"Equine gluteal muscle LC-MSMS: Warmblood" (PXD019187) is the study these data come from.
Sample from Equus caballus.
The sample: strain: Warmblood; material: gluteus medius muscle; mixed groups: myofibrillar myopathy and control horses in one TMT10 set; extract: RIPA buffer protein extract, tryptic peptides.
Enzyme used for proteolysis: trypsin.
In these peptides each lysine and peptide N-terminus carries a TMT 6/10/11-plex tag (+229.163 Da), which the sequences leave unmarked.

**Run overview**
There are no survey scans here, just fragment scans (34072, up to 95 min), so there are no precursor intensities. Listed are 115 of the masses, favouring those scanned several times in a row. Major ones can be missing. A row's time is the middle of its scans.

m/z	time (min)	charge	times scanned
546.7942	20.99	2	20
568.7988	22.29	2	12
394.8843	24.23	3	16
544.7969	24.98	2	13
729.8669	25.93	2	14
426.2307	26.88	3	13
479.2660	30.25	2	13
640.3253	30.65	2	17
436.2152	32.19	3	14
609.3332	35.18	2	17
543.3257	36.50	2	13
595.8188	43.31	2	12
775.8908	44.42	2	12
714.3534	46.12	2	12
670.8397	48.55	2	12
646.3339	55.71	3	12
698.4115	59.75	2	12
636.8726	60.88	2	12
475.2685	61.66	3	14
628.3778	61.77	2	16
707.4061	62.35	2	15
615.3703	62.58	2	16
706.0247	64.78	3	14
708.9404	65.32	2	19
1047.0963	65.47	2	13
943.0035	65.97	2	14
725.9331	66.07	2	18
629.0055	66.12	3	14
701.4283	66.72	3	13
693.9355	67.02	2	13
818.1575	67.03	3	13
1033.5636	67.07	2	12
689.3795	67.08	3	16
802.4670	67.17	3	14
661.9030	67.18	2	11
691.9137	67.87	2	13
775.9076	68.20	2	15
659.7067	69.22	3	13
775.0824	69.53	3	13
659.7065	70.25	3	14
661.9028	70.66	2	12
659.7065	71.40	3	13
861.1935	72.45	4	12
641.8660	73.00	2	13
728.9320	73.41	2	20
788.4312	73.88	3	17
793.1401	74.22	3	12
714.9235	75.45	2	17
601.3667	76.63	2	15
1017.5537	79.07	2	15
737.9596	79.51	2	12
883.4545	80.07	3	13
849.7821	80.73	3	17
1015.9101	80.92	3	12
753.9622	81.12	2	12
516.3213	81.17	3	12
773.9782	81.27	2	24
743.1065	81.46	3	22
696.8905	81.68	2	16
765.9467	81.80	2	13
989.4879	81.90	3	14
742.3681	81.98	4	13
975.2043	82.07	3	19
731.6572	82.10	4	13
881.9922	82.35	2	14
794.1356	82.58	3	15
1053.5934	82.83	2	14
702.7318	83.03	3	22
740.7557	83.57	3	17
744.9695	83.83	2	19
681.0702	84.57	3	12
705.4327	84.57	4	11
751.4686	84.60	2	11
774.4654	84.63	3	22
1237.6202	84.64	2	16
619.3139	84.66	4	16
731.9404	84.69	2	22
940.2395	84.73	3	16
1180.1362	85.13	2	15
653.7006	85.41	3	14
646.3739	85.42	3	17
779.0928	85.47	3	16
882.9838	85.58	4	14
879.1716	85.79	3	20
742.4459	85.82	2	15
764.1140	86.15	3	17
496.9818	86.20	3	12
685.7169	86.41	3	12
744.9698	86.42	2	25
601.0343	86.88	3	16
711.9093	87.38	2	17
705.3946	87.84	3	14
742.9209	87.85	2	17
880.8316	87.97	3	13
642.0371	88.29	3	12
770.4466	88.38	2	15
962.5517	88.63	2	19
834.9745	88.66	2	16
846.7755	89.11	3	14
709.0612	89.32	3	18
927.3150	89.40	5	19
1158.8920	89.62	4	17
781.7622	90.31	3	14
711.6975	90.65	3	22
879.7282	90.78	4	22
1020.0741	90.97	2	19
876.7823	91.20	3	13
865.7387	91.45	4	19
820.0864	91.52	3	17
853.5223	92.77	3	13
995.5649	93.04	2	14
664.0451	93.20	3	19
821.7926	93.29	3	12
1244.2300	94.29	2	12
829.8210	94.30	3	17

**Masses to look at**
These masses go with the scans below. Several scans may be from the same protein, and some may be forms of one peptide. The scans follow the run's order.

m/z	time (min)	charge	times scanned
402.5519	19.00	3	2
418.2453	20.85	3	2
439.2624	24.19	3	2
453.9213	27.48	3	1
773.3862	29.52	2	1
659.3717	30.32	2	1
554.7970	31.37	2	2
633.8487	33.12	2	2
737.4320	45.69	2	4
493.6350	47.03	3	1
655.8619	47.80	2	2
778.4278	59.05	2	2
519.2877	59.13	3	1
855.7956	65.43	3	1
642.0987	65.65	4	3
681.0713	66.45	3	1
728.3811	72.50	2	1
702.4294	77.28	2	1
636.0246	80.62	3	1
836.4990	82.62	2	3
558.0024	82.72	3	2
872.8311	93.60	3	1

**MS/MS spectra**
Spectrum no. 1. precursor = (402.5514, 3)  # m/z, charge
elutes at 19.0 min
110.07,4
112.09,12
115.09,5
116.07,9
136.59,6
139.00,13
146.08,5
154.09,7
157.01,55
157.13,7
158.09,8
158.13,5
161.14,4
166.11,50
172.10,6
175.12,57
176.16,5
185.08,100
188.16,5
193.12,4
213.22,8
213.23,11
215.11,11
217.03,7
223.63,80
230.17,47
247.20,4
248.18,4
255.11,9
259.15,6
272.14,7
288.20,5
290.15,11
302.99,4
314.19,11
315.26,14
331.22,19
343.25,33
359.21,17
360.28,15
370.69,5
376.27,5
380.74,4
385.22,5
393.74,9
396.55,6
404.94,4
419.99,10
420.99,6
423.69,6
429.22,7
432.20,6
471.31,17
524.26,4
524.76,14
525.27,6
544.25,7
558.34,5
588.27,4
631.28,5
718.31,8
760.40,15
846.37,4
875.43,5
Peptide call: IQSSDDRR
Confidence: firm
From: non-specific serine/threonine protein kinase (SPEG, A0A3Q2LQW8)
Fragment ions: 175.12 -> y_1 | 331.22 -> y_2 | 166.11 -> y_2^2 | 223.63 -> y_3^2 | 432.20 -> y_7^2 | 343.25 -> b_1 | 471.31 -> b_2 | 558.34 -> b_3 | 760.40 -> b_5 | 875.43 -> b_6 | 158.09 -> y_1-NH3 | 314.19 -> y_2-NH3 | 429.22 -> y_3-NH3 | 215.11 -> y_3-NH3^2 | 544.25 -> y_4-NH3 | 272.14 -> y_4-H2O^2 | 631.28 -> y_5-NH3 | 718.31 -> y_6-NH3 | 846.37 -> y_7-NH3 | 423.69 -> y_7-NH3^2 | 315.26 -> a_1 | 396.55 -> prec-H2O^3 | 112.09 -> immonium R-NH3 | 230.17 -> tag ion

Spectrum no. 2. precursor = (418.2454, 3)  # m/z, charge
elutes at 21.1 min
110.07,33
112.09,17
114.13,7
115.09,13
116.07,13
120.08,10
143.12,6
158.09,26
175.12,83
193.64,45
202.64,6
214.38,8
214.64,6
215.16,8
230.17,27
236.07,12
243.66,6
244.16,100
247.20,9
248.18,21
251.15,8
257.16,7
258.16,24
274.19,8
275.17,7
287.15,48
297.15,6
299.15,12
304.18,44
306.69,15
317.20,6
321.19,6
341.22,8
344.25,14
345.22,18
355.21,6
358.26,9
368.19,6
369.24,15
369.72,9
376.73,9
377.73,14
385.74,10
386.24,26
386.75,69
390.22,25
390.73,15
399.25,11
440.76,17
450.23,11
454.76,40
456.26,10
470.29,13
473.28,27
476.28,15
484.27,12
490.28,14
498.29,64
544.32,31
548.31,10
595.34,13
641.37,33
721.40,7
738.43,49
Peptide call: REPPAQAVR
Confidence: firm
From: non-specific serine/threonine protein kinase (SPEG, A0A3Q2LQW8)
Fragment ions: 175.12 -> y_1 | 274.19 -> y_2 | 345.22 -> y_3 | 473.28 -> y_4 | 544.32 -> y_5 | 641.37 -> y_6 | 321.19 -> y_6^2 | 738.43 -> y_7 | 369.72 -> y_7^2 | 193.64 -> b_1^2 | 258.16 -> b_2^2 | 306.69 -> b_3^2 | 355.21 -> b_4^2 | 390.73 -> b_5^2 | 454.76 -> b_6^2 | 490.28 -> b_7^2 | 158.09 -> y_1-NH3 | 257.16 -> y_2-NH3 | 456.26 -> y_4-NH3 | 721.40 -> y_7-NH3 | 498.29 -> b_2-NH3 | 595.34 -> b_3-NH3 | 297.15 -> internal PAQ | 368.19 -> internal PAQA | 112.09 -> immonium R-NH3 | 230.17 -> tag ion

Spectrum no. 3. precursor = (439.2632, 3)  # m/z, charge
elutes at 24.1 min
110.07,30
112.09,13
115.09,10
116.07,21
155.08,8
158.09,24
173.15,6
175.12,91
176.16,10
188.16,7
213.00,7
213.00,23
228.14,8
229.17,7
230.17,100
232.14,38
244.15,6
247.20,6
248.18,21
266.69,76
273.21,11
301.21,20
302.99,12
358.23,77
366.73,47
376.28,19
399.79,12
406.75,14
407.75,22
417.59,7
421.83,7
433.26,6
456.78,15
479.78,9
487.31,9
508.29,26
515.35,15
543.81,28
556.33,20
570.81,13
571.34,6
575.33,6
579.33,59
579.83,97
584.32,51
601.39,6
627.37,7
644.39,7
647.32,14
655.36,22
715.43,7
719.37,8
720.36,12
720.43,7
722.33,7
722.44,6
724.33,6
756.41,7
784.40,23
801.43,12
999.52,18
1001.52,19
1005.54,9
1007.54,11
Peptide call: AGPEAEKR
Confidence: firm
From: non-specific serine/threonine protein kinase (SPEG, A0A3Q2LQW8)
Fragment ions: 175.12 -> y_1 | 266.69 -> y_2^2 | 366.73 -> y_4^2 | 479.78 -> y_6^2 | 508.29 -> y_7^2 | 301.21 -> b_1 | 358.23 -> b_2 | 584.32 -> b_4 | 655.36 -> b_5 | 784.40 -> b_6 | 571.34 -> b_7^2 | 158.09 -> y_1-NH3 | 515.35 -> y_2-NH3 | 644.39 -> y_3-NH3 | 715.43 -> y_4-NH3 | 273.21 -> a_1 | 556.33 -> a_4 | 627.37 -> a_5 | 756.41 -> a_6 | 433.26 -> prec-H2O^3 | 112.09 -> immonium R-NH3 | 230.17 -> tag ion

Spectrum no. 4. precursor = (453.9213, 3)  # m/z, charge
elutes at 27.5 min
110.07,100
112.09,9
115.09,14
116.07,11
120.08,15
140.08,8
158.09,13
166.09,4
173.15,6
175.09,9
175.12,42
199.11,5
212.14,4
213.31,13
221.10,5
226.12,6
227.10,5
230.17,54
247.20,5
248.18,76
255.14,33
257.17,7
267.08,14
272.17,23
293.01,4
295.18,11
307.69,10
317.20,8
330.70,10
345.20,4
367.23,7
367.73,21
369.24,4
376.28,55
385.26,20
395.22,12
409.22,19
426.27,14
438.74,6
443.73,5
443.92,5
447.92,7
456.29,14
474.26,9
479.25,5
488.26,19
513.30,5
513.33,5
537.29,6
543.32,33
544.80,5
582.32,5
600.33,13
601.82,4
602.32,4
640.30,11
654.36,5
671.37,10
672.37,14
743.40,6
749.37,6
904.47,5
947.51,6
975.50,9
Peptide call: RGSSAESALPR
Confidence: firm
From: non-specific serine/threonine protein kinase (SPEG, A0A3Q2LQW8)
Fragment ions: 175.12 -> y_1 | 272.17 -> y_2 | 385.26 -> y_3 | 456.29 -> y_4 | 543.32 -> y_5 | 672.37 -> y_6 | 743.40 -> y_7 | 409.22 -> b_6^2 | 904.47 -> b_7 | 975.50 -> b_8 | 488.26 -> b_8^2 | 544.80 -> b_9^2 | 158.09 -> y_1-NH3 | 255.14 -> y_2-NH3 | 654.36 -> y_6-H2O | 426.27 -> b_2-NH3 | 513.30 -> b_3-NH3 | 600.33 -> b_4-NH3 | 671.37 -> b_5-NH3 | 443.73 -> b_7-H2O^2 | 479.25 -> b_8-H2O^2 | 947.51 -> a_8 | 447.92 -> prec-H2O^3 | 112.09 -> immonium R-NH3 | 230.17 -> tag ion

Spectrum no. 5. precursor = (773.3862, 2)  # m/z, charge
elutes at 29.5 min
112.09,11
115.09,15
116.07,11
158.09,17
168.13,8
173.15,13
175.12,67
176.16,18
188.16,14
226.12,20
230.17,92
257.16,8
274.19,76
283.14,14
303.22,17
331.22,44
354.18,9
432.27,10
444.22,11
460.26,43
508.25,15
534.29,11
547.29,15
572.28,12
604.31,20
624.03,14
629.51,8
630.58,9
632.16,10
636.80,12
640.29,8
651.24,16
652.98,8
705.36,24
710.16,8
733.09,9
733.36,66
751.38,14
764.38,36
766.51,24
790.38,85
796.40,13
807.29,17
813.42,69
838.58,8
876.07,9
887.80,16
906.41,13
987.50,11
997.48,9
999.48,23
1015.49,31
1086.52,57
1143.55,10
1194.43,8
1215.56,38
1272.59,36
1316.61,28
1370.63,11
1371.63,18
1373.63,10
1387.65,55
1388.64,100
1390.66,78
Peptide call: TESGEGPQQEVR
Confidence: firm
From: non-specific serine/threonine protein kinase (SPEG, A0A3Q2LQW8)
Fragment ions: 175.12 -> y_1 | 274.19 -> y_2 | 813.42 -> y_7 | 999.48 -> y_9 | 1086.52 -> y_10 | 1215.56 -> y_11 | 331.22 -> b_1 | 460.26 -> b_2 | 547.29 -> b_3 | 604.31 -> b_4 | 733.36 -> b_5 | 790.38 -> b_6 | 1015.49 -> b_8 | 1143.55 -> b_9 | 1272.59 -> b_10 | 158.09 -> y_1-NH3 | 257.16 -> y_2-NH3 | 796.40 -> y_7-NH3 | 997.48 -> b_8-H2O | 303.22 -> a_1 | 432.27 -> a_2 | 705.36 -> a_5 | 987.50 -> a_8 | 764.38 -> prec-H2O^2 | 226.12 -> internal PQ | 283.14 -> internal GPQ | 354.18 -> internal PQQ | 112.09 -> immonium R-NH3 | 230.17 -> tag ion

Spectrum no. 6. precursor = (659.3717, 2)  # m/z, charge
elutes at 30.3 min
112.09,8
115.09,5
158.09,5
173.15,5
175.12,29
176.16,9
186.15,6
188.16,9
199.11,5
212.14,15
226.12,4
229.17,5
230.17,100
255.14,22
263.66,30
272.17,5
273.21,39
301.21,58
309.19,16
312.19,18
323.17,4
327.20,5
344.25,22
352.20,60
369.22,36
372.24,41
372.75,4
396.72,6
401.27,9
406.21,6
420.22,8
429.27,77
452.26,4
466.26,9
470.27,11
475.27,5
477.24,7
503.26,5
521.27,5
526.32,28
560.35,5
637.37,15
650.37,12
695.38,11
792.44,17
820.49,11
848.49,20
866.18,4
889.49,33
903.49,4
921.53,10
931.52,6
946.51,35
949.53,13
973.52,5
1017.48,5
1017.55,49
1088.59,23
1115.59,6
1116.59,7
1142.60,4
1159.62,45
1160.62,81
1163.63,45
Peptide call: AAGPPPQTPPR
Confidence: firm
From: non-specific serine/threonine protein kinase (SPEG, A0A3Q2LQW8)
Fragment ions: 175.12 -> y_1 | 272.17 -> y_2 | 369.22 -> y_3 | 470.27 -> y_4 | 695.38 -> y_6 | 792.44 -> y_7 | 396.72 -> y_7^2 | 889.49 -> y_8 | 946.51 -> y_9 | 1017.55 -> y_10 | 301.21 -> b_1 | 372.24 -> b_2 | 429.27 -> b_3 | 526.32 -> b_4 | 848.49 -> b_7 | 949.53 -> b_8 | 158.09 -> y_1-NH3 | 255.14 -> y_2-NH3 | 352.20 -> y_3-NH3 | 452.26 -> y_4-H2O | 931.52 -> b_8-H2O | 273.21 -> a_1 | 344.25 -> a_2 | 401.27 -> a_3 | 820.49 -> a_7 | 921.53 -> a_8 | 650.37 -> prec-H2O^2 | 199.11 -> internal TP | 226.12 -> internal PQ | 323.17 -> internal PPQ | 420.22 -> internal PPPQ | 521.27 -> internal PPPQT | 112.09 -> immonium R-NH3 | 230.17 -> tag ion

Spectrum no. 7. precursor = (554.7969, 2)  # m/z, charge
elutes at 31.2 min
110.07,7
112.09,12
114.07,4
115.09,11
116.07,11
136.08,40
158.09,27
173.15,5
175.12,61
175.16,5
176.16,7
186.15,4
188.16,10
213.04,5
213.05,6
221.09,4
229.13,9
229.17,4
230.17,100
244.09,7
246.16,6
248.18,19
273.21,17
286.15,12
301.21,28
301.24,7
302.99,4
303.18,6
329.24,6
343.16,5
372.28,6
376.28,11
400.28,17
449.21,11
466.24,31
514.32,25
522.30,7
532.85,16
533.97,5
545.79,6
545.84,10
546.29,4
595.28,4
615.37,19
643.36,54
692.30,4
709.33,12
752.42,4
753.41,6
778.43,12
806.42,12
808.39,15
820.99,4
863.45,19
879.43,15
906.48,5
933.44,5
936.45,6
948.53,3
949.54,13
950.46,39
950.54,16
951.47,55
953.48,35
Peptide call: AVNEYGAR
Confidence: firm
From: non-specific serine/threonine protein kinase (SPEG, A0A3Q2LQW8)
Fragment ions: 175.12 -> y_1 | 246.16 -> y_2 | 303.18 -> y_3 | 466.24 -> y_4 | 595.28 -> y_5 | 709.33 -> y_6 | 808.39 -> y_7 | 301.21 -> b_1 | 400.28 -> b_2 | 514.32 -> b_3 | 643.36 -> b_4 | 806.42 -> b_5 | 863.45 -> b_6 | 158.09 -> y_1-NH3 | 229.13 -> y_2-NH3 | 286.15 -> y_3-NH3 | 449.21 -> y_4-NH3 | 692.30 -> y_6-NH3 | 273.21 -> a_1 | 372.28 -> a_2 | 615.37 -> a_4 | 778.43 -> a_5 | 545.79 -> prec-H2O^2 | 546.29 -> prec-NH3^2 | 221.09 -> internal YG | 244.09 -> internal NE | 343.16 -> internal VNE | 112.09 -> immonium R-NH3 | 136.08 -> immonium Y | 230.17 -> tag ion

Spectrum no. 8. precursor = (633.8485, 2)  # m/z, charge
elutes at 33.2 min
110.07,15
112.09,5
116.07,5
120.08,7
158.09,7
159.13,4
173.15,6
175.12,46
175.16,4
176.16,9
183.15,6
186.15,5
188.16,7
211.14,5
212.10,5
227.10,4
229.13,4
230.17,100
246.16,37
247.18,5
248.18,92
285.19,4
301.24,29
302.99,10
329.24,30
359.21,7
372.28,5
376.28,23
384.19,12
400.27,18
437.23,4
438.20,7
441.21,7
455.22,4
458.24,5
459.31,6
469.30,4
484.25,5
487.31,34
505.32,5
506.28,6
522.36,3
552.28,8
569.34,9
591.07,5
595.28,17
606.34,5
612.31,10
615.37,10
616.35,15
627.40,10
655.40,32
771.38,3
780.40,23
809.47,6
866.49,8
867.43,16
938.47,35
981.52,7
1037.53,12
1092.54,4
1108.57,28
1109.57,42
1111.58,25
Peptide call: VASPAPGGPER
Confidence: firm
From: non-specific serine/threonine protein kinase (SPEG, A0A3Q2LQW8)
Fragment ions: 175.12 -> y_1 | 458.24 -> y_4 | 612.31 -> y_6 | 780.40 -> y_8 | 867.43 -> y_9 | 938.47 -> y_10 | 329.24 -> b_1 | 400.27 -> b_2 | 487.31 -> b_3 | 655.40 -> b_5 | 809.47 -> b_7 | 866.49 -> b_8 | 158.09 -> y_1-NH3 | 384.19 -> y_3-NH3 | 441.21 -> y_4-NH3 | 595.28 -> y_6-NH3 | 469.30 -> b_3-H2O | 301.24 -> a_1 | 372.28 -> a_2 | 459.31 -> a_3 | 627.40 -> a_5 | 212.10 -> internal PGG | 438.20 -> internal PGGPE | 112.09 -> immonium R-NH3 | 230.17 -> tag ion

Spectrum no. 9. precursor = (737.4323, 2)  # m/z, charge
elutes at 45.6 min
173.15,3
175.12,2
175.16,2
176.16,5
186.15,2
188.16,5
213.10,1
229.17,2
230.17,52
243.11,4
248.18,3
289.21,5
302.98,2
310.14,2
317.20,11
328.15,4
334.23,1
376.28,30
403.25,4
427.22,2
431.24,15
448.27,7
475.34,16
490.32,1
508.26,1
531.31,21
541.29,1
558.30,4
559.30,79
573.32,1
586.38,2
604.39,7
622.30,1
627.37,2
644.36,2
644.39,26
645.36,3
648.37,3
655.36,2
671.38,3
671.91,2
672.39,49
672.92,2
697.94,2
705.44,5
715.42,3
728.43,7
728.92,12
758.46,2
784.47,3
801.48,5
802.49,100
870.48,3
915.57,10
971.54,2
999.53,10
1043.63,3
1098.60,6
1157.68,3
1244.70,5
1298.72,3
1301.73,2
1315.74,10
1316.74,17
Peptide call: SNQIPTEVK
Confidence: firm
From: FUN14 domain-containing protein 2 (FUNDC2, A0A9L0RH20)
Fragment ions: 376.28 -> y_1 | 475.34 -> y_2 | 604.39 -> y_3 | 705.44 -> y_4 | 802.49 -> y_5 | 915.57 -> y_6 | 1043.63 -> y_7 | 1157.68 -> y_8 | 317.20 -> b_1 | 431.24 -> b_2 | 559.30 -> b_3 | 672.39 -> b_4 | 870.48 -> b_6 | 999.53 -> b_7 | 1098.60 -> b_8 | 586.38 -> y_3-H2O | 784.47 -> y_5-H2O | 541.29 -> b_3-H2O | 655.36 -> b_4-NH3 | 289.21 -> a_1 | 403.25 -> a_2 | 531.31 -> a_3 | 644.39 -> a_4 | 971.54 -> a_7 | 728.43 -> prec-H2O^2 | 728.92 -> prec-NH3^2 | 243.11 -> internal NQ | 310.14 -> internal PTE-H2O | 328.15 -> internal PTE | 427.22 -> internal PTEV | 230.17 -> tag ion

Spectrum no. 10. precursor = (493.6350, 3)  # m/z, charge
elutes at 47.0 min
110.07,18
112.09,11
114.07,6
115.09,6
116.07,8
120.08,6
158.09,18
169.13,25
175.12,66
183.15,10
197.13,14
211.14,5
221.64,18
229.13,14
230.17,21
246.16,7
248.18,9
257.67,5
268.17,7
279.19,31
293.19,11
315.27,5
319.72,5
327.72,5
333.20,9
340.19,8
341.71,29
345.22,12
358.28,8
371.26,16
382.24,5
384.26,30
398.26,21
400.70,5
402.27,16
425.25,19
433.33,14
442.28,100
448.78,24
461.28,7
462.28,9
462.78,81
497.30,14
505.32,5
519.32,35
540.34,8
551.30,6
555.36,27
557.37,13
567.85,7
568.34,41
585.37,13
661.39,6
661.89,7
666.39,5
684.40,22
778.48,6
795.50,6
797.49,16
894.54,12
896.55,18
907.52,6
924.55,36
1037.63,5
Peptide call: RAGAPLEIPVAR
Confidence: firm
From: non-specific serine/threonine protein kinase (SPEG, A0A3Q2LQW8)
Fragment ions: 175.12 -> y_1 | 246.16 -> y_2 | 345.22 -> y_3 | 442.28 -> y_4 | 221.64 -> y_4^2 | 555.36 -> y_5 | 684.40 -> y_6 | 797.49 -> y_7 | 894.54 -> y_8 | 257.67 -> b_3^2 | 585.37 -> b_4 | 293.19 -> b_4^2 | 341.71 -> b_5^2 | 795.50 -> b_6 | 398.26 -> b_6^2 | 924.55 -> b_7 | 462.78 -> b_7^2 | 1037.63 -> b_8 | 519.32 -> b_8^2 | 567.85 -> b_9^2 | 158.09 -> y_1-NH3 | 229.13 -> y_2-NH3 | 425.25 -> y_4-NH3 | 666.39 -> y_6-H2O | 497.30 -> b_3-NH3 | 568.34 -> b_4-NH3 | 333.20 -> b_5-NH3^2 | 778.48 -> b_6-NH3 | 907.52 -> b_7-NH3 | 557.37 -> a_4 | 896.55 -> a_7 | 169.13 -> internal PV-CO | 183.15 -> internal PL-CO | 197.13 -> internal PV | 211.14 -> internal PL | 268.17 -> internal PVA | 340.19 -> internal PLE | 112.09 -> immonium R-NH3 | 230.17 -> tag ion

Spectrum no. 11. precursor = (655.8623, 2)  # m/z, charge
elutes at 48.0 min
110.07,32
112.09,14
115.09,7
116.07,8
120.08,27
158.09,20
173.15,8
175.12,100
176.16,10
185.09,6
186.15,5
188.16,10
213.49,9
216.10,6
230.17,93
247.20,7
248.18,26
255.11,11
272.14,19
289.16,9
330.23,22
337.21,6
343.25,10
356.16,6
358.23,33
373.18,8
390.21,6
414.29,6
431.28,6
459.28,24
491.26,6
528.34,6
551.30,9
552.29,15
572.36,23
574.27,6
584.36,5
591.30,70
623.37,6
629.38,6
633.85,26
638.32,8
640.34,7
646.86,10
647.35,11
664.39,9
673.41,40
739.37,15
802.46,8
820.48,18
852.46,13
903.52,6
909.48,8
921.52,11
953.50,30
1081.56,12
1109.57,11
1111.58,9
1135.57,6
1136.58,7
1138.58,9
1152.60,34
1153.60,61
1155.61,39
Peptide call: QTLTFTTNR
Confidence: firm
From: non-specific serine/threonine protein kinase (SPEG, A0A3Q2LQW8)
Fragment ions: 175.12 -> y_1 | 289.16 -> y_2 | 390.21 -> y_3 | 491.26 -> y_4 | 638.32 -> y_5 | 739.37 -> y_6 | 852.46 -> y_7 | 953.50 -> y_8 | 358.23 -> b_1 | 459.28 -> b_2 | 572.36 -> b_3 | 673.41 -> b_4 | 820.48 -> b_5 | 921.52 -> b_6 | 158.09 -> y_1-NH3 | 272.14 -> y_2-NH3 | 373.18 -> y_3-NH3 | 802.46 -> b_5-H2O | 903.52 -> b_6-H2O | 330.23 -> a_1 | 431.28 -> a_2 | 646.86 -> prec-H2O^2 | 647.35 -> prec-NH3^2 | 216.10 -> internal TN | 112.09 -> immonium R-NH3 | 120.08 -> immonium F | 230.17 -> tag ion

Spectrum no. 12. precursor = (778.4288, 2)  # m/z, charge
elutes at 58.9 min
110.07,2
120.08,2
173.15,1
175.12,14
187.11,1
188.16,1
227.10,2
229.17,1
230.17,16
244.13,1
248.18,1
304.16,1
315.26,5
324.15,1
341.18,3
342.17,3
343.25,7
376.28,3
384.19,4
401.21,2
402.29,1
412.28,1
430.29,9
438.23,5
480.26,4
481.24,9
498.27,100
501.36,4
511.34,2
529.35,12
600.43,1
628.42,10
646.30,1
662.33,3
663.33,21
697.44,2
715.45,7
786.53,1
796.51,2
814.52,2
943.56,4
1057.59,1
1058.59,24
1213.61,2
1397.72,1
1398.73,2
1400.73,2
Peptide call: LSVVSVEDPPER
Confidence: firm
From: Electron transfer flavoprotein subunit beta (ETFB, A0A9L0SBU9)
Fragment ions: 175.12 -> y_1 | 304.16 -> y_2 | 401.21 -> y_3 | 498.27 -> y_4 | 1213.61 -> y_11 | 343.25 -> b_1 | 430.29 -> b_2 | 529.35 -> b_3 | 628.42 -> b_4 | 715.45 -> b_5 | 814.52 -> b_6 | 943.56 -> b_7 | 1058.59 -> b_8 | 384.19 -> y_3-NH3 | 480.26 -> y_4-H2O | 481.24 -> y_4-NH3 | 412.28 -> b_2-H2O | 511.34 -> b_3-H2O | 697.44 -> b_5-H2O | 796.51 -> b_6-H2O | 315.26 -> a_1 | 402.29 -> a_2 | 501.36 -> a_3 | 600.43 -> a_4 | 786.53 -> a_6 | 187.11 -> internal SV | 227.10 -> internal PE | 324.15 -> internal PPE | 230.17 -> tag ion

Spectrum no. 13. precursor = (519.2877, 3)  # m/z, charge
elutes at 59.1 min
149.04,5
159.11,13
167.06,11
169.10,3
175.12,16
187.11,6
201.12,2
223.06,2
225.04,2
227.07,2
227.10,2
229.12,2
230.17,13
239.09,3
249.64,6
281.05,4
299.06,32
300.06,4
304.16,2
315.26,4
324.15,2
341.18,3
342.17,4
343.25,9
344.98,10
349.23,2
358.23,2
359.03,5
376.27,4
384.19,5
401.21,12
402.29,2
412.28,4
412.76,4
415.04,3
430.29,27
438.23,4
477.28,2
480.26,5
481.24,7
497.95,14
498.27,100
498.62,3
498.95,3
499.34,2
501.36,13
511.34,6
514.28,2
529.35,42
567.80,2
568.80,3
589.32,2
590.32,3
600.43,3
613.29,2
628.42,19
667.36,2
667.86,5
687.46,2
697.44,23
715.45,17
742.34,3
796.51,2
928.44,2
The same neutral mass as scan 12, at another charge and at about the same time. Shared peaks include scan 12's b_2, b_3, b_4, b_5, y_1, y_2, y_3 and y_4.
Peptide call: LSVVSVEDPPER
Confidence: firm
From: Electron transfer flavoprotein subunit beta (ETFB, A0A9L0SBU9)
Fragment ions: 175.12 -> y_1 | 304.16 -> y_2 | 401.21 -> y_3 | 498.27 -> y_4 | 249.64 -> y_4^2 | 613.29 -> y_5 | 742.34 -> y_6 | 928.44 -> y_8 | 343.25 -> b_1 | 430.29 -> b_2 | 529.35 -> b_3 | 628.42 -> b_4 | 715.45 -> b_5 | 384.19 -> y_3-NH3 | 480.26 -> y_4-H2O | 481.24 -> y_4-NH3 | 412.28 -> b_2-H2O | 511.34 -> b_3-H2O | 697.44 -> b_5-H2O | 796.51 -> b_6-H2O | 315.26 -> a_1 | 402.29 -> a_2 | 501.36 -> a_3 | 600.43 -> a_4 | 687.46 -> a_5 | 159.11 -> internal SV-CO | 169.10 -> internal SV-H2O | 187.11 -> internal SV | 201.12 -> internal VE-CO | 227.10 -> internal PE | 229.12 -> internal VE | 324.15 -> internal PPE | 230.17 -> tag ion

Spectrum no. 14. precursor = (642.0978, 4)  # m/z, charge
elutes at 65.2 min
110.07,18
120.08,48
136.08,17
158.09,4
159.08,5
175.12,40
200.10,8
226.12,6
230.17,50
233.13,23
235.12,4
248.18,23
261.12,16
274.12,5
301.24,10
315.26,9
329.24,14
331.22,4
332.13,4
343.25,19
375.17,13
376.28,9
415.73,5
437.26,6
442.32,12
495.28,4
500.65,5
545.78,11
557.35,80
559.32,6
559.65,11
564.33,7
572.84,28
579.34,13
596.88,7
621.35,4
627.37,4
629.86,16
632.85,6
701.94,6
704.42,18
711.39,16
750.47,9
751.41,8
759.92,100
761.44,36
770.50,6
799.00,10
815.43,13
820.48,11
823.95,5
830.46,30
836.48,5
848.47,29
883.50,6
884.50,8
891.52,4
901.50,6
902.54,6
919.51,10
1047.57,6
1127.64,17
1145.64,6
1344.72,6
Peptide call: IVDFGSAQPYNPQALRPLGHR
Confidence: firm
From: non-specific serine/threonine protein kinase (SPEG, A0A3Q2LQW8)
Fragment ions: 175.12 -> y_1 | 579.34 -> y_5 | 572.84 -> y_10^2 | 629.86 -> y_11^2 | 711.39 -> y_12^2 | 759.92 -> y_13^2 | 823.95 -> y_14^2 | 343.25 -> b_1 | 442.32 -> b_2 | 557.35 -> b_3 | 704.42 -> b_4 | 761.44 -> b_5 | 848.47 -> b_6 | 919.51 -> b_7 | 1047.57 -> b_8 | 158.09 -> y_1-NH3 | 902.54 -> y_8-NH3 | 1127.64 -> y_10-NH3 | 564.33 -> y_10-NH3^2 | 621.35 -> y_11-NH3^2 | 751.41 -> y_13-NH3^2 | 815.43 -> y_14-NH3^2 | 830.46 -> b_6-H2O | 901.50 -> b_7-H2O | 315.26 -> a_1 | 820.48 -> a_6 | 891.52 -> a_7 | 159.08 -> internal SA | 200.10 -> internal AQ | 226.12 -> internal QP | 233.13 -> internal PY-CO | 261.12 -> internal PY | 375.17 -> internal PYN | 110.07 -> immonium H | 120.08 -> immonium F | 136.08 -> immonium Y | 230.17 -> tag ion

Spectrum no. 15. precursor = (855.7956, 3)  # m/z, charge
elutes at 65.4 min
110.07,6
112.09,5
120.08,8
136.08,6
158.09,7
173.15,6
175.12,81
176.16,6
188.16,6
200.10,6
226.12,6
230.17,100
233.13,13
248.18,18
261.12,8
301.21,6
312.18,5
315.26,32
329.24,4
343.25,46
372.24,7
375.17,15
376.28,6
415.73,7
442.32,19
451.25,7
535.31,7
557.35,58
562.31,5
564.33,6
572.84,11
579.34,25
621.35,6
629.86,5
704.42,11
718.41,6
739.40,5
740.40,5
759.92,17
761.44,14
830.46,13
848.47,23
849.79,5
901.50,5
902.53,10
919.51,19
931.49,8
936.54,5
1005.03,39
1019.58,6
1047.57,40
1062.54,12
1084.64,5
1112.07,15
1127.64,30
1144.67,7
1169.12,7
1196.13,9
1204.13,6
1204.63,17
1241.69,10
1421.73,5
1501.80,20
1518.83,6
Same neutral mass as scan 14, in a different charge state and at about the same time. Shared peaks include that scan's b_6, b_7, b_8, y_1, y_5, y_10^2, y_11^2 and y_13^2.
Peptide call: IVDFGSAQPYNPQALRPLGHR
Confidence: firm
From: non-specific serine/threonine protein kinase (SPEG, A0A3Q2LQW8)
Fragment ions: 175.12 -> y_1 | 312.18 -> y_2 | 579.34 -> y_5 | 1144.67 -> y_10 | 572.84 -> y_10^2 | 629.86 -> y_11^2 | 1518.83 -> y_13 | 759.92 -> y_13^2 | 931.49 -> y_17^2 | 1005.03 -> y_18^2 | 1062.54 -> y_19^2 | 1112.07 -> y_20^2 | 343.25 -> b_1 | 442.32 -> b_2 | 557.35 -> b_3 | 704.42 -> b_4 | 761.44 -> b_5 | 848.47 -> b_6 | 919.51 -> b_7 | 1047.57 -> b_8 | 1421.73 -> b_11 | 1196.13 -> b_20^2 | 158.09 -> y_1-NH3 | 233.13 -> y_4-NH3^2 | 562.31 -> y_5-NH3 | 718.41 -> y_6-NH3 | 902.53 -> y_8-NH3 | 1127.64 -> y_10-NH3 | 564.33 -> y_10-NH3^2 | 1241.69 -> y_11-NH3 | 621.35 -> y_11-NH3^2 | 1501.80 -> y_13-NH3 | 830.46 -> b_6-H2O | 901.50 -> b_7-H2O | 315.26 -> a_1 | 1019.58 -> a_8 | 849.79 -> prec-H2O^3 | 200.10 -> internal AQ | 226.12 -> internal QP | 261.12 -> internal PY | 375.17 -> internal PYN | 110.07 -> immonium H | 112.09 -> immonium R-NH3 | 120.08 -> immonium F | 136.08 -> immonium Y | 230.17 -> tag ion

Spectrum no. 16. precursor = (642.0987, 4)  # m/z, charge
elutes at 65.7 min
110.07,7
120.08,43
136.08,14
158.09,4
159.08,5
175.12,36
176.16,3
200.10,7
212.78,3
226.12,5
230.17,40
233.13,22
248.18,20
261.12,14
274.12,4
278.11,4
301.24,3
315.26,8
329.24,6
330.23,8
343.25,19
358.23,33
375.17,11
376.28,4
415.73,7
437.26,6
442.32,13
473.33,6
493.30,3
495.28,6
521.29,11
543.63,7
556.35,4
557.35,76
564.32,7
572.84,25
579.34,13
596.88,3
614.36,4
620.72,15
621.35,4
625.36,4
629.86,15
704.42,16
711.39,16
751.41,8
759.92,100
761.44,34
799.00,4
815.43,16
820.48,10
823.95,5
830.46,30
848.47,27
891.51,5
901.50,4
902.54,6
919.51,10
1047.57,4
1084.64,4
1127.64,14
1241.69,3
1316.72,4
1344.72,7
Same neutral mass as scan 15, in a different charge state and at about the same time. Shared peaks include scan 15's b_6, b_7, b_8, y_1, y_5, y_10^2, y_11^2 and y_13^2.
Peptide call: IVDFGSAQPYNPQALRPLGHR
Confidence: firm
From: non-specific serine/threonine protein kinase (SPEG, A0A3Q2LQW8)
Fragment ions: 175.12 -> y_1 | 579.34 -> y_5 | 572.84 -> y_10^2 | 629.86 -> y_11^2 | 711.39 -> y_12^2 | 759.92 -> y_13^2 | 823.95 -> y_14^2 | 343.25 -> b_1 | 442.32 -> b_2 | 557.35 -> b_3 | 704.42 -> b_4 | 761.44 -> b_5 | 848.47 -> b_6 | 919.51 -> b_7 | 1047.57 -> b_8 | 158.09 -> y_1-NH3 | 902.54 -> y_8-NH3 | 1127.64 -> y_10-NH3 | 564.32 -> y_10-NH3^2 | 1241.69 -> y_11-NH3 | 621.35 -> y_11-NH3^2 | 751.41 -> y_13-NH3^2 | 815.43 -> y_14-NH3^2 | 830.46 -> b_6-H2O | 901.50 -> b_7-H2O | 315.26 -> a_1 | 820.48 -> a_6 | 891.51 -> a_7 | 159.08 -> internal SA | 200.10 -> internal AQ | 226.12 -> internal QP | 233.13 -> internal PY-CO | 261.12 -> internal PY | 278.11 -> internal YN | 375.17 -> internal PYN | 110.07 -> immonium H | 120.08 -> immonium F | 136.08 -> immonium Y | 230.17 -> tag ion

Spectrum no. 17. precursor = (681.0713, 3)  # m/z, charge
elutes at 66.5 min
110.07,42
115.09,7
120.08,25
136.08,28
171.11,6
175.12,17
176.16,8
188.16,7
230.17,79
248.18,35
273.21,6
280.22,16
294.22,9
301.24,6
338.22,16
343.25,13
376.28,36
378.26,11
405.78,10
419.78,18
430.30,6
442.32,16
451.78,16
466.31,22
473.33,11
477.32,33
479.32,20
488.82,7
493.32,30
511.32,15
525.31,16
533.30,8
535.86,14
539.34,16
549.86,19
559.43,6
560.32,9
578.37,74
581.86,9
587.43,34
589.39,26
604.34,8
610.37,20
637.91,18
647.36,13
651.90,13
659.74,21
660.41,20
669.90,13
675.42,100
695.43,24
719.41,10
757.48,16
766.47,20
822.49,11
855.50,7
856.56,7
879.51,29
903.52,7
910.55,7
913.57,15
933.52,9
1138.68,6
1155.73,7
Peptide call: LVFPAVGPQHAGVYK
Confidence: firm
From: non-specific serine/threonine protein kinase (SPEG, A0A3Q2LQW8)
Fragment ions: 376.28 -> y_1 | 539.34 -> y_2 | 695.43 -> y_4 | 766.47 -> y_5 | 903.52 -> y_6 | 343.25 -> b_1 | 442.32 -> b_2 | 589.39 -> b_3 | 757.48 -> b_5 | 913.57 -> b_7 | 1138.68 -> b_9 | 110.07 -> immonium H | 120.08 -> immonium F | 136.08 -> immonium Y | 230.17 -> tag ion

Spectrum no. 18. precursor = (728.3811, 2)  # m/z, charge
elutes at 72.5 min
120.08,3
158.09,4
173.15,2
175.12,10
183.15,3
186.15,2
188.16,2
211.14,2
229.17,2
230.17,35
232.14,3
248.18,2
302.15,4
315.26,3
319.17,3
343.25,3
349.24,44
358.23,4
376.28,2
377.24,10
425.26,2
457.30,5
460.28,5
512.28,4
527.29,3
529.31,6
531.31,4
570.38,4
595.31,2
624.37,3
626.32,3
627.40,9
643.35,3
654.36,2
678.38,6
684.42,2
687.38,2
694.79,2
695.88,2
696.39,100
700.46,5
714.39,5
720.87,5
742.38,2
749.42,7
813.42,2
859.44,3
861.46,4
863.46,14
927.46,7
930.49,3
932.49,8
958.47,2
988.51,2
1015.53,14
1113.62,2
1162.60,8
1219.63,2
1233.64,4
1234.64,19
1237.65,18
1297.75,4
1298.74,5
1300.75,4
Peptide call: FM(ox)AFANPLSGR
Confidence: firm
From: Myozenin 2 (MYOZ2, F6SZT9)
Fragment ions: 175.12 -> y_1 | 232.14 -> y_2 | 319.17 -> y_3 | 529.31 -> y_5 | 643.35 -> y_6 | 714.39 -> y_7 | 861.46 -> y_8 | 932.49 -> y_9 | 377.24 -> b_1 | 595.31 -> b_3 | 742.38 -> b_4 | 813.42 -> b_5 | 927.46 -> b_6 | 158.09 -> y_1-NH3 | 302.15 -> y_3-NH3 | 512.28 -> y_5-NH3 | 626.32 -> y_6-NH3 | 696.39 -> y_7-H2O | 1015.53 -> y_10-CH4SO | 460.28 -> b_2-CH4SO | 531.31 -> b_3-CH4SO | 678.38 -> b_4-CH4SO | 749.42 -> b_5-CH4SO | 863.46 -> b_6-CH4SO | 349.24 -> a_1 | 183.15 -> internal PL-CO | 211.14 -> internal PL | 120.08 -> immonium F | 230.17 -> tag ion

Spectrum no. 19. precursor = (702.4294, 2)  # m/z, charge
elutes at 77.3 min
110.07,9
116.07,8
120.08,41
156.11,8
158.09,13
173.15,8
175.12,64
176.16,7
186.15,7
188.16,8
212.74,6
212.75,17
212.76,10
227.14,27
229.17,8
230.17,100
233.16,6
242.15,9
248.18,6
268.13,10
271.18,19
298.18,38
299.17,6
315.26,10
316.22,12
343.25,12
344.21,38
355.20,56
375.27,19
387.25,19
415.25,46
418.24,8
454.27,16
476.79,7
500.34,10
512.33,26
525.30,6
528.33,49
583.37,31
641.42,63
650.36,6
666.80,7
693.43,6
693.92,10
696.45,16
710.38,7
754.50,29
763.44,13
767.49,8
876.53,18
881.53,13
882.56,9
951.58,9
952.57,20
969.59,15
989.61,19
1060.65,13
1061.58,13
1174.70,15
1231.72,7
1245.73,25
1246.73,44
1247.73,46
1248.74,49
Peptide call: NAIIIQSFIR
Confidence: firm
From: Ubiquitin-protein ligase E3C (UBE3C, A0A9L0R0X9)
Fragment ions: 175.12 -> y_1 | 650.36 -> y_5 | 763.44 -> y_6 | 876.53 -> y_7 | 989.61 -> y_8 | 1060.65 -> y_9 | 344.21 -> b_1 | 415.25 -> b_2 | 528.33 -> b_3 | 641.42 -> b_4 | 754.50 -> b_5 | 882.56 -> b_6 | 969.59 -> b_7 | 158.09 -> y_1-NH3 | 271.18 -> y_2-NH3 | 418.24 -> y_3-NH3 | 951.58 -> b_7-H2O | 952.57 -> b_7-NH3 | 316.22 -> a_1 | 387.25 -> a_2 | 500.34 -> a_3 | 693.43 -> prec-H2O^2 | 693.92 -> prec-NH3^2 | 242.15 -> internal IQ | 120.08 -> immonium F | 230.17 -> tag ion

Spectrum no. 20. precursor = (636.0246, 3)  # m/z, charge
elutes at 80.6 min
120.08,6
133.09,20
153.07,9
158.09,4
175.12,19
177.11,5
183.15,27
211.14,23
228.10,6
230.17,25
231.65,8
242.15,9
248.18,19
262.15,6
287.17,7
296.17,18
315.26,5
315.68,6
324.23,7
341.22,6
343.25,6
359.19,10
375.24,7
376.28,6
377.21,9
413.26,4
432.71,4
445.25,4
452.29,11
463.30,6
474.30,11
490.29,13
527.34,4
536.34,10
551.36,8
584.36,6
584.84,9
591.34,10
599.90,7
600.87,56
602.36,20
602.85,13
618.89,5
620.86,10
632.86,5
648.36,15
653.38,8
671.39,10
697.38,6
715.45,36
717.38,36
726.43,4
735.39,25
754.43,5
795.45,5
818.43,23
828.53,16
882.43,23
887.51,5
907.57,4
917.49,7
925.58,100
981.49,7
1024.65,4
Peptide call: M(ox)ITGSM(ox)VPLLQVISR
Confidence: firm
From: Ubiquitin-protein ligase E3C (UBE3C, A0A9L0R0X9)
Fragment ions: 175.12 -> y_1 | 262.15 -> y_2 | 375.24 -> y_3 | 474.30 -> y_4 | 602.36 -> y_5 | 715.45 -> y_6 | 828.53 -> y_7 | 925.58 -> y_8 | 463.30 -> y_8^2 | 1024.65 -> y_9 | 377.21 -> b_1 | 490.29 -> b_2 | 591.34 -> b_3 | 648.36 -> b_4 | 735.39 -> b_5 | 882.43 -> b_6 | 981.49 -> b_7 | 158.09 -> y_1-NH3 | 907.57 -> y_8-H2O | 527.34 -> b_3-CH4SO | 584.36 -> b_4-CH4SO | 671.39 -> b_5-CH4SO | 717.38 -> b_5-H2O | 818.43 -> b_6-CH4SO | 917.49 -> b_7-CH4SO | 183.15 -> internal PL-CO | 211.14 -> internal PL | 242.15 -> internal LQ | 324.23 -> internal PLL | 341.22 -> internal LQV | 359.19 -> internal ITGS | 452.29 -> internal PLLQ | 551.36 -> internal PLLQV | 230.17 -> tag ion

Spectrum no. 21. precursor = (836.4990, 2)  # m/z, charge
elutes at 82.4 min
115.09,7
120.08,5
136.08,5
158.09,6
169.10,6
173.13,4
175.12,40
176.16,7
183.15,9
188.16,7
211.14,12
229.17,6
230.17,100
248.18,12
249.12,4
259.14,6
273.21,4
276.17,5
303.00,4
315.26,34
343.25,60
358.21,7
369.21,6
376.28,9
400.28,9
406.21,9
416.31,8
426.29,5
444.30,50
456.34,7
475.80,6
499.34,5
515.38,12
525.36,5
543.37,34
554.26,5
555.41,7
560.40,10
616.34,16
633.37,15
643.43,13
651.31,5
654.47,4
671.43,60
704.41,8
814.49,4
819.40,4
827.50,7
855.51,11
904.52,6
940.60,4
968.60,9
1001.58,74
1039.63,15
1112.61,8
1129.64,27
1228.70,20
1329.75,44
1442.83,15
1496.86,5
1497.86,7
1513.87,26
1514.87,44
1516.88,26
Peptide call: LTVQPSLAPLFTR
Confidence: firm
From: non-specific serine/threonine protein kinase (SPEG, A0A3Q2LQW8)
Fragment ions: 175.12 -> y_1 | 276.17 -> y_2 | 633.37 -> y_5 | 704.41 -> y_6 | 904.52 -> y_8 | 1001.58 -> y_9 | 1129.64 -> y_10 | 1228.70 -> y_11 | 1329.75 -> y_12 | 343.25 -> b_1 | 444.30 -> b_2 | 543.37 -> b_3 | 671.43 -> b_4 | 855.51 -> b_6 | 968.60 -> b_7 | 1039.63 -> b_8 | 158.09 -> y_1-NH3 | 259.14 -> y_2-NH3 | 406.21 -> y_3-NH3 | 616.34 -> y_5-NH3 | 1112.61 -> y_10-NH3 | 426.29 -> b_2-H2O | 525.36 -> b_3-H2O | 315.26 -> a_1 | 416.31 -> a_2 | 515.38 -> a_3 | 643.43 -> a_4 | 940.60 -> a_7 | 827.50 -> prec-H2O^2 | 169.10 -> internal AP | 183.15 -> internal PL-CO | 211.14 -> internal PL | 249.12 -> internal FT | 358.21 -> internal PLF | 369.21 -> internal PSLA | 120.08 -> immonium F | 230.17 -> tag ion

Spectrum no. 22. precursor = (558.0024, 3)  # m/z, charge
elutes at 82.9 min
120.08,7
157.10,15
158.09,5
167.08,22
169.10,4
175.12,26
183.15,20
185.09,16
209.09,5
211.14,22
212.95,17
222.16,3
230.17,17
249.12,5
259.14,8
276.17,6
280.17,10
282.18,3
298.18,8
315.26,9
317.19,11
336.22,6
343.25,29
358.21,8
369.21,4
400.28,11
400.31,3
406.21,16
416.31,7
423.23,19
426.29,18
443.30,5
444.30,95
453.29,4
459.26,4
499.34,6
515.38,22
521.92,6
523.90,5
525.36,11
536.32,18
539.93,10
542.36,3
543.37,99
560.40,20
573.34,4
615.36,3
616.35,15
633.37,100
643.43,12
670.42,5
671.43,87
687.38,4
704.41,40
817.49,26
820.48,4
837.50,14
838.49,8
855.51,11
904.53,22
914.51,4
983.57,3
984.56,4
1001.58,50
The same neutral mass as scan 21, at another charge and at about the same time. The peaks in common include that scan's b_4, b_6, y_1, y_2, y_5, y_6, y_8 and y_9.
Peptide call: LTVQPSLAPLFTR
Confidence: firm
From: non-specific serine/threonine protein kinase (SPEG, A0A3Q2LQW8)
Fragment ions: 175.12 -> y_1 | 276.17 -> y_2 | 423.23 -> y_3 | 536.32 -> y_4 | 633.37 -> y_5 | 317.19 -> y_5^2 | 704.41 -> y_6 | 817.49 -> y_7 | 904.53 -> y_8 | 1001.58 -> y_9 | 343.25 -> b_1 | 444.30 -> b_2 | 543.37 -> b_3 | 671.43 -> b_4 | 855.51 -> b_6 | 158.09 -> y_1-NH3 | 259.14 -> y_2-NH3 | 406.21 -> y_3-NH3 | 615.36 -> y_5-H2O | 616.35 -> y_5-NH3 | 687.38 -> y_6-NH3 | 983.57 -> y_9-H2O | 426.29 -> b_2-H2O | 525.36 -> b_3-H2O | 837.50 -> b_6-H2O | 838.49 -> b_6-NH3 | 315.26 -> a_1 | 416.31 -> a_2 | 515.38 -> a_3 | 643.43 -> a_4 | 157.10 -> internal PS-CO | 167.08 -> internal PS-H2O | 169.10 -> internal AP | 183.15 -> internal PL-CO | 185.09 -> internal PS | 211.14 -> internal PL | 249.12 -> internal FT | 280.17 -> internal PSL-H2O | 282.18 -> internal LAP | 298.18 -> internal PSL | 358.21 -> internal PLF | 369.21 -> internal PSLA | 459.26 -> internal PLFT | 120.08 -> immonium F | 230.17 -> tag ion | 984.56 -> y_9-H2O iso1

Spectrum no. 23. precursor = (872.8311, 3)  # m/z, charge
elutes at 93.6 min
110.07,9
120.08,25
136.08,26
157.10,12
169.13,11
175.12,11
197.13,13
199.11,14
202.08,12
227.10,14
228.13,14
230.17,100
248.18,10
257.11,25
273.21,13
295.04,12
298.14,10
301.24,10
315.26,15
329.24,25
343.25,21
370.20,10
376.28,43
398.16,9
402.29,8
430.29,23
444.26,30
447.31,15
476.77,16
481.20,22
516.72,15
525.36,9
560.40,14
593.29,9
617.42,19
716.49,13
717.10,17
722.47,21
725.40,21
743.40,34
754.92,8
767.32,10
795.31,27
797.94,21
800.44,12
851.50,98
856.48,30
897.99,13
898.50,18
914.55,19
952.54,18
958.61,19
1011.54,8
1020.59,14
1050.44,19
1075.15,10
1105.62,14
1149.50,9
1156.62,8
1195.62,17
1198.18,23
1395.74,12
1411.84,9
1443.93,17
Peptide call: LSM(ox)PDFLRPLQDLEVGLAK
Confidence: firm
From: non-specific serine/threonine protein kinase (SPEG, A0A3Q2LQW8)
Fragment ions: 376.28 -> y_1 | 447.31 -> y_2 | 560.40 -> y_3 | 617.42 -> y_4 | 716.49 -> y_5 | 958.61 -> y_7 | 1411.84 -> y_11 | 914.55 -> y_14^2 | 1020.59 -> y_16^2 | 343.25 -> b_1 | 430.29 -> b_2 | 725.40 -> b_5-CH4SO | 315.26 -> a_1 | 402.29 -> a_2 | 851.50 -> prec-CH4SO^3 | 120.08 -> immonium F | 230.17 -> tag ion

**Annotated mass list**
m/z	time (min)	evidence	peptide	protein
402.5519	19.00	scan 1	IQSSDDRR	SPEG
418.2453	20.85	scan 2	REPPAQAVR	SPEG
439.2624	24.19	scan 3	AGPEAEKR	SPEG
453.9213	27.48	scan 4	RGSSAESALPR	SPEG
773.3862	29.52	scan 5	TESGEGPQQEVR	SPEG
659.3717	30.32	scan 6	AAGPPPQTPPR	SPEG
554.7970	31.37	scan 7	AVNEYGAR	SPEG
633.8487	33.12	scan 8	VASPAPGGPER	SPEG
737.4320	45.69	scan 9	SNQIPTEVK	FUNDC2
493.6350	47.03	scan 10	RAGAPLEIPVAR	SPEG
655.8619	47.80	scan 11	QTLTFTTNR	SPEG
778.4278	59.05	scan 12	LSVVSVEDPPER	ETFB
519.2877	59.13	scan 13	LSVVSVEDPPER	ETFB
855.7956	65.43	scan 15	IVDFGSAQPYNPQALRPLGHR	SPEG
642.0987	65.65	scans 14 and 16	IVDFGSAQPYNPQALRPLGHR	SPEG
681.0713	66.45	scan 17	LVFPAVGPQHAGVYK	SPEG
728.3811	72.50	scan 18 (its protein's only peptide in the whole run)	FM(ox)AFANPLSGR	MYOZ2 (rests on one peptide)
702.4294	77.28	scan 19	NAIIIQSFIR	UBE3C
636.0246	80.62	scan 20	M(ox)ITGSM(ox)VPLLQVISR	UBE3C
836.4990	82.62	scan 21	LTVQPSLAPLFTR	SPEG
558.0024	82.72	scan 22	LTVQPSLAPLFTR	SPEG
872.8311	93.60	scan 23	LSM(ox)PDFLRPLQDLEVGLAK	SPEG

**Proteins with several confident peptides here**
- Scans 1, 2, 3, 4, 5, 6, 7, 8, 10, 11, 14, 15, 16, 17, 21, 22 and 23: 14 peptides of non-specific serine/threonine protein kinase (SPEG, A0A3Q2LQW8). These scans cover residues 573-584, 624-632, 655-662, 937-944, 1049-1061, 1178-1196, 1221-1228, 1238-1252, 2005-2015, 2137-2148, 2275-2285, 2833-2843, 3089-3109 and 3217-3225 of its 3255 residues.
- Scans 19 and 20: 2 peptides of Ubiquitin-protein ligase E3C (UBE3C, A0A9L0R0X9). These scans cover residues 48-57 and 471-485 of its 1084 residues.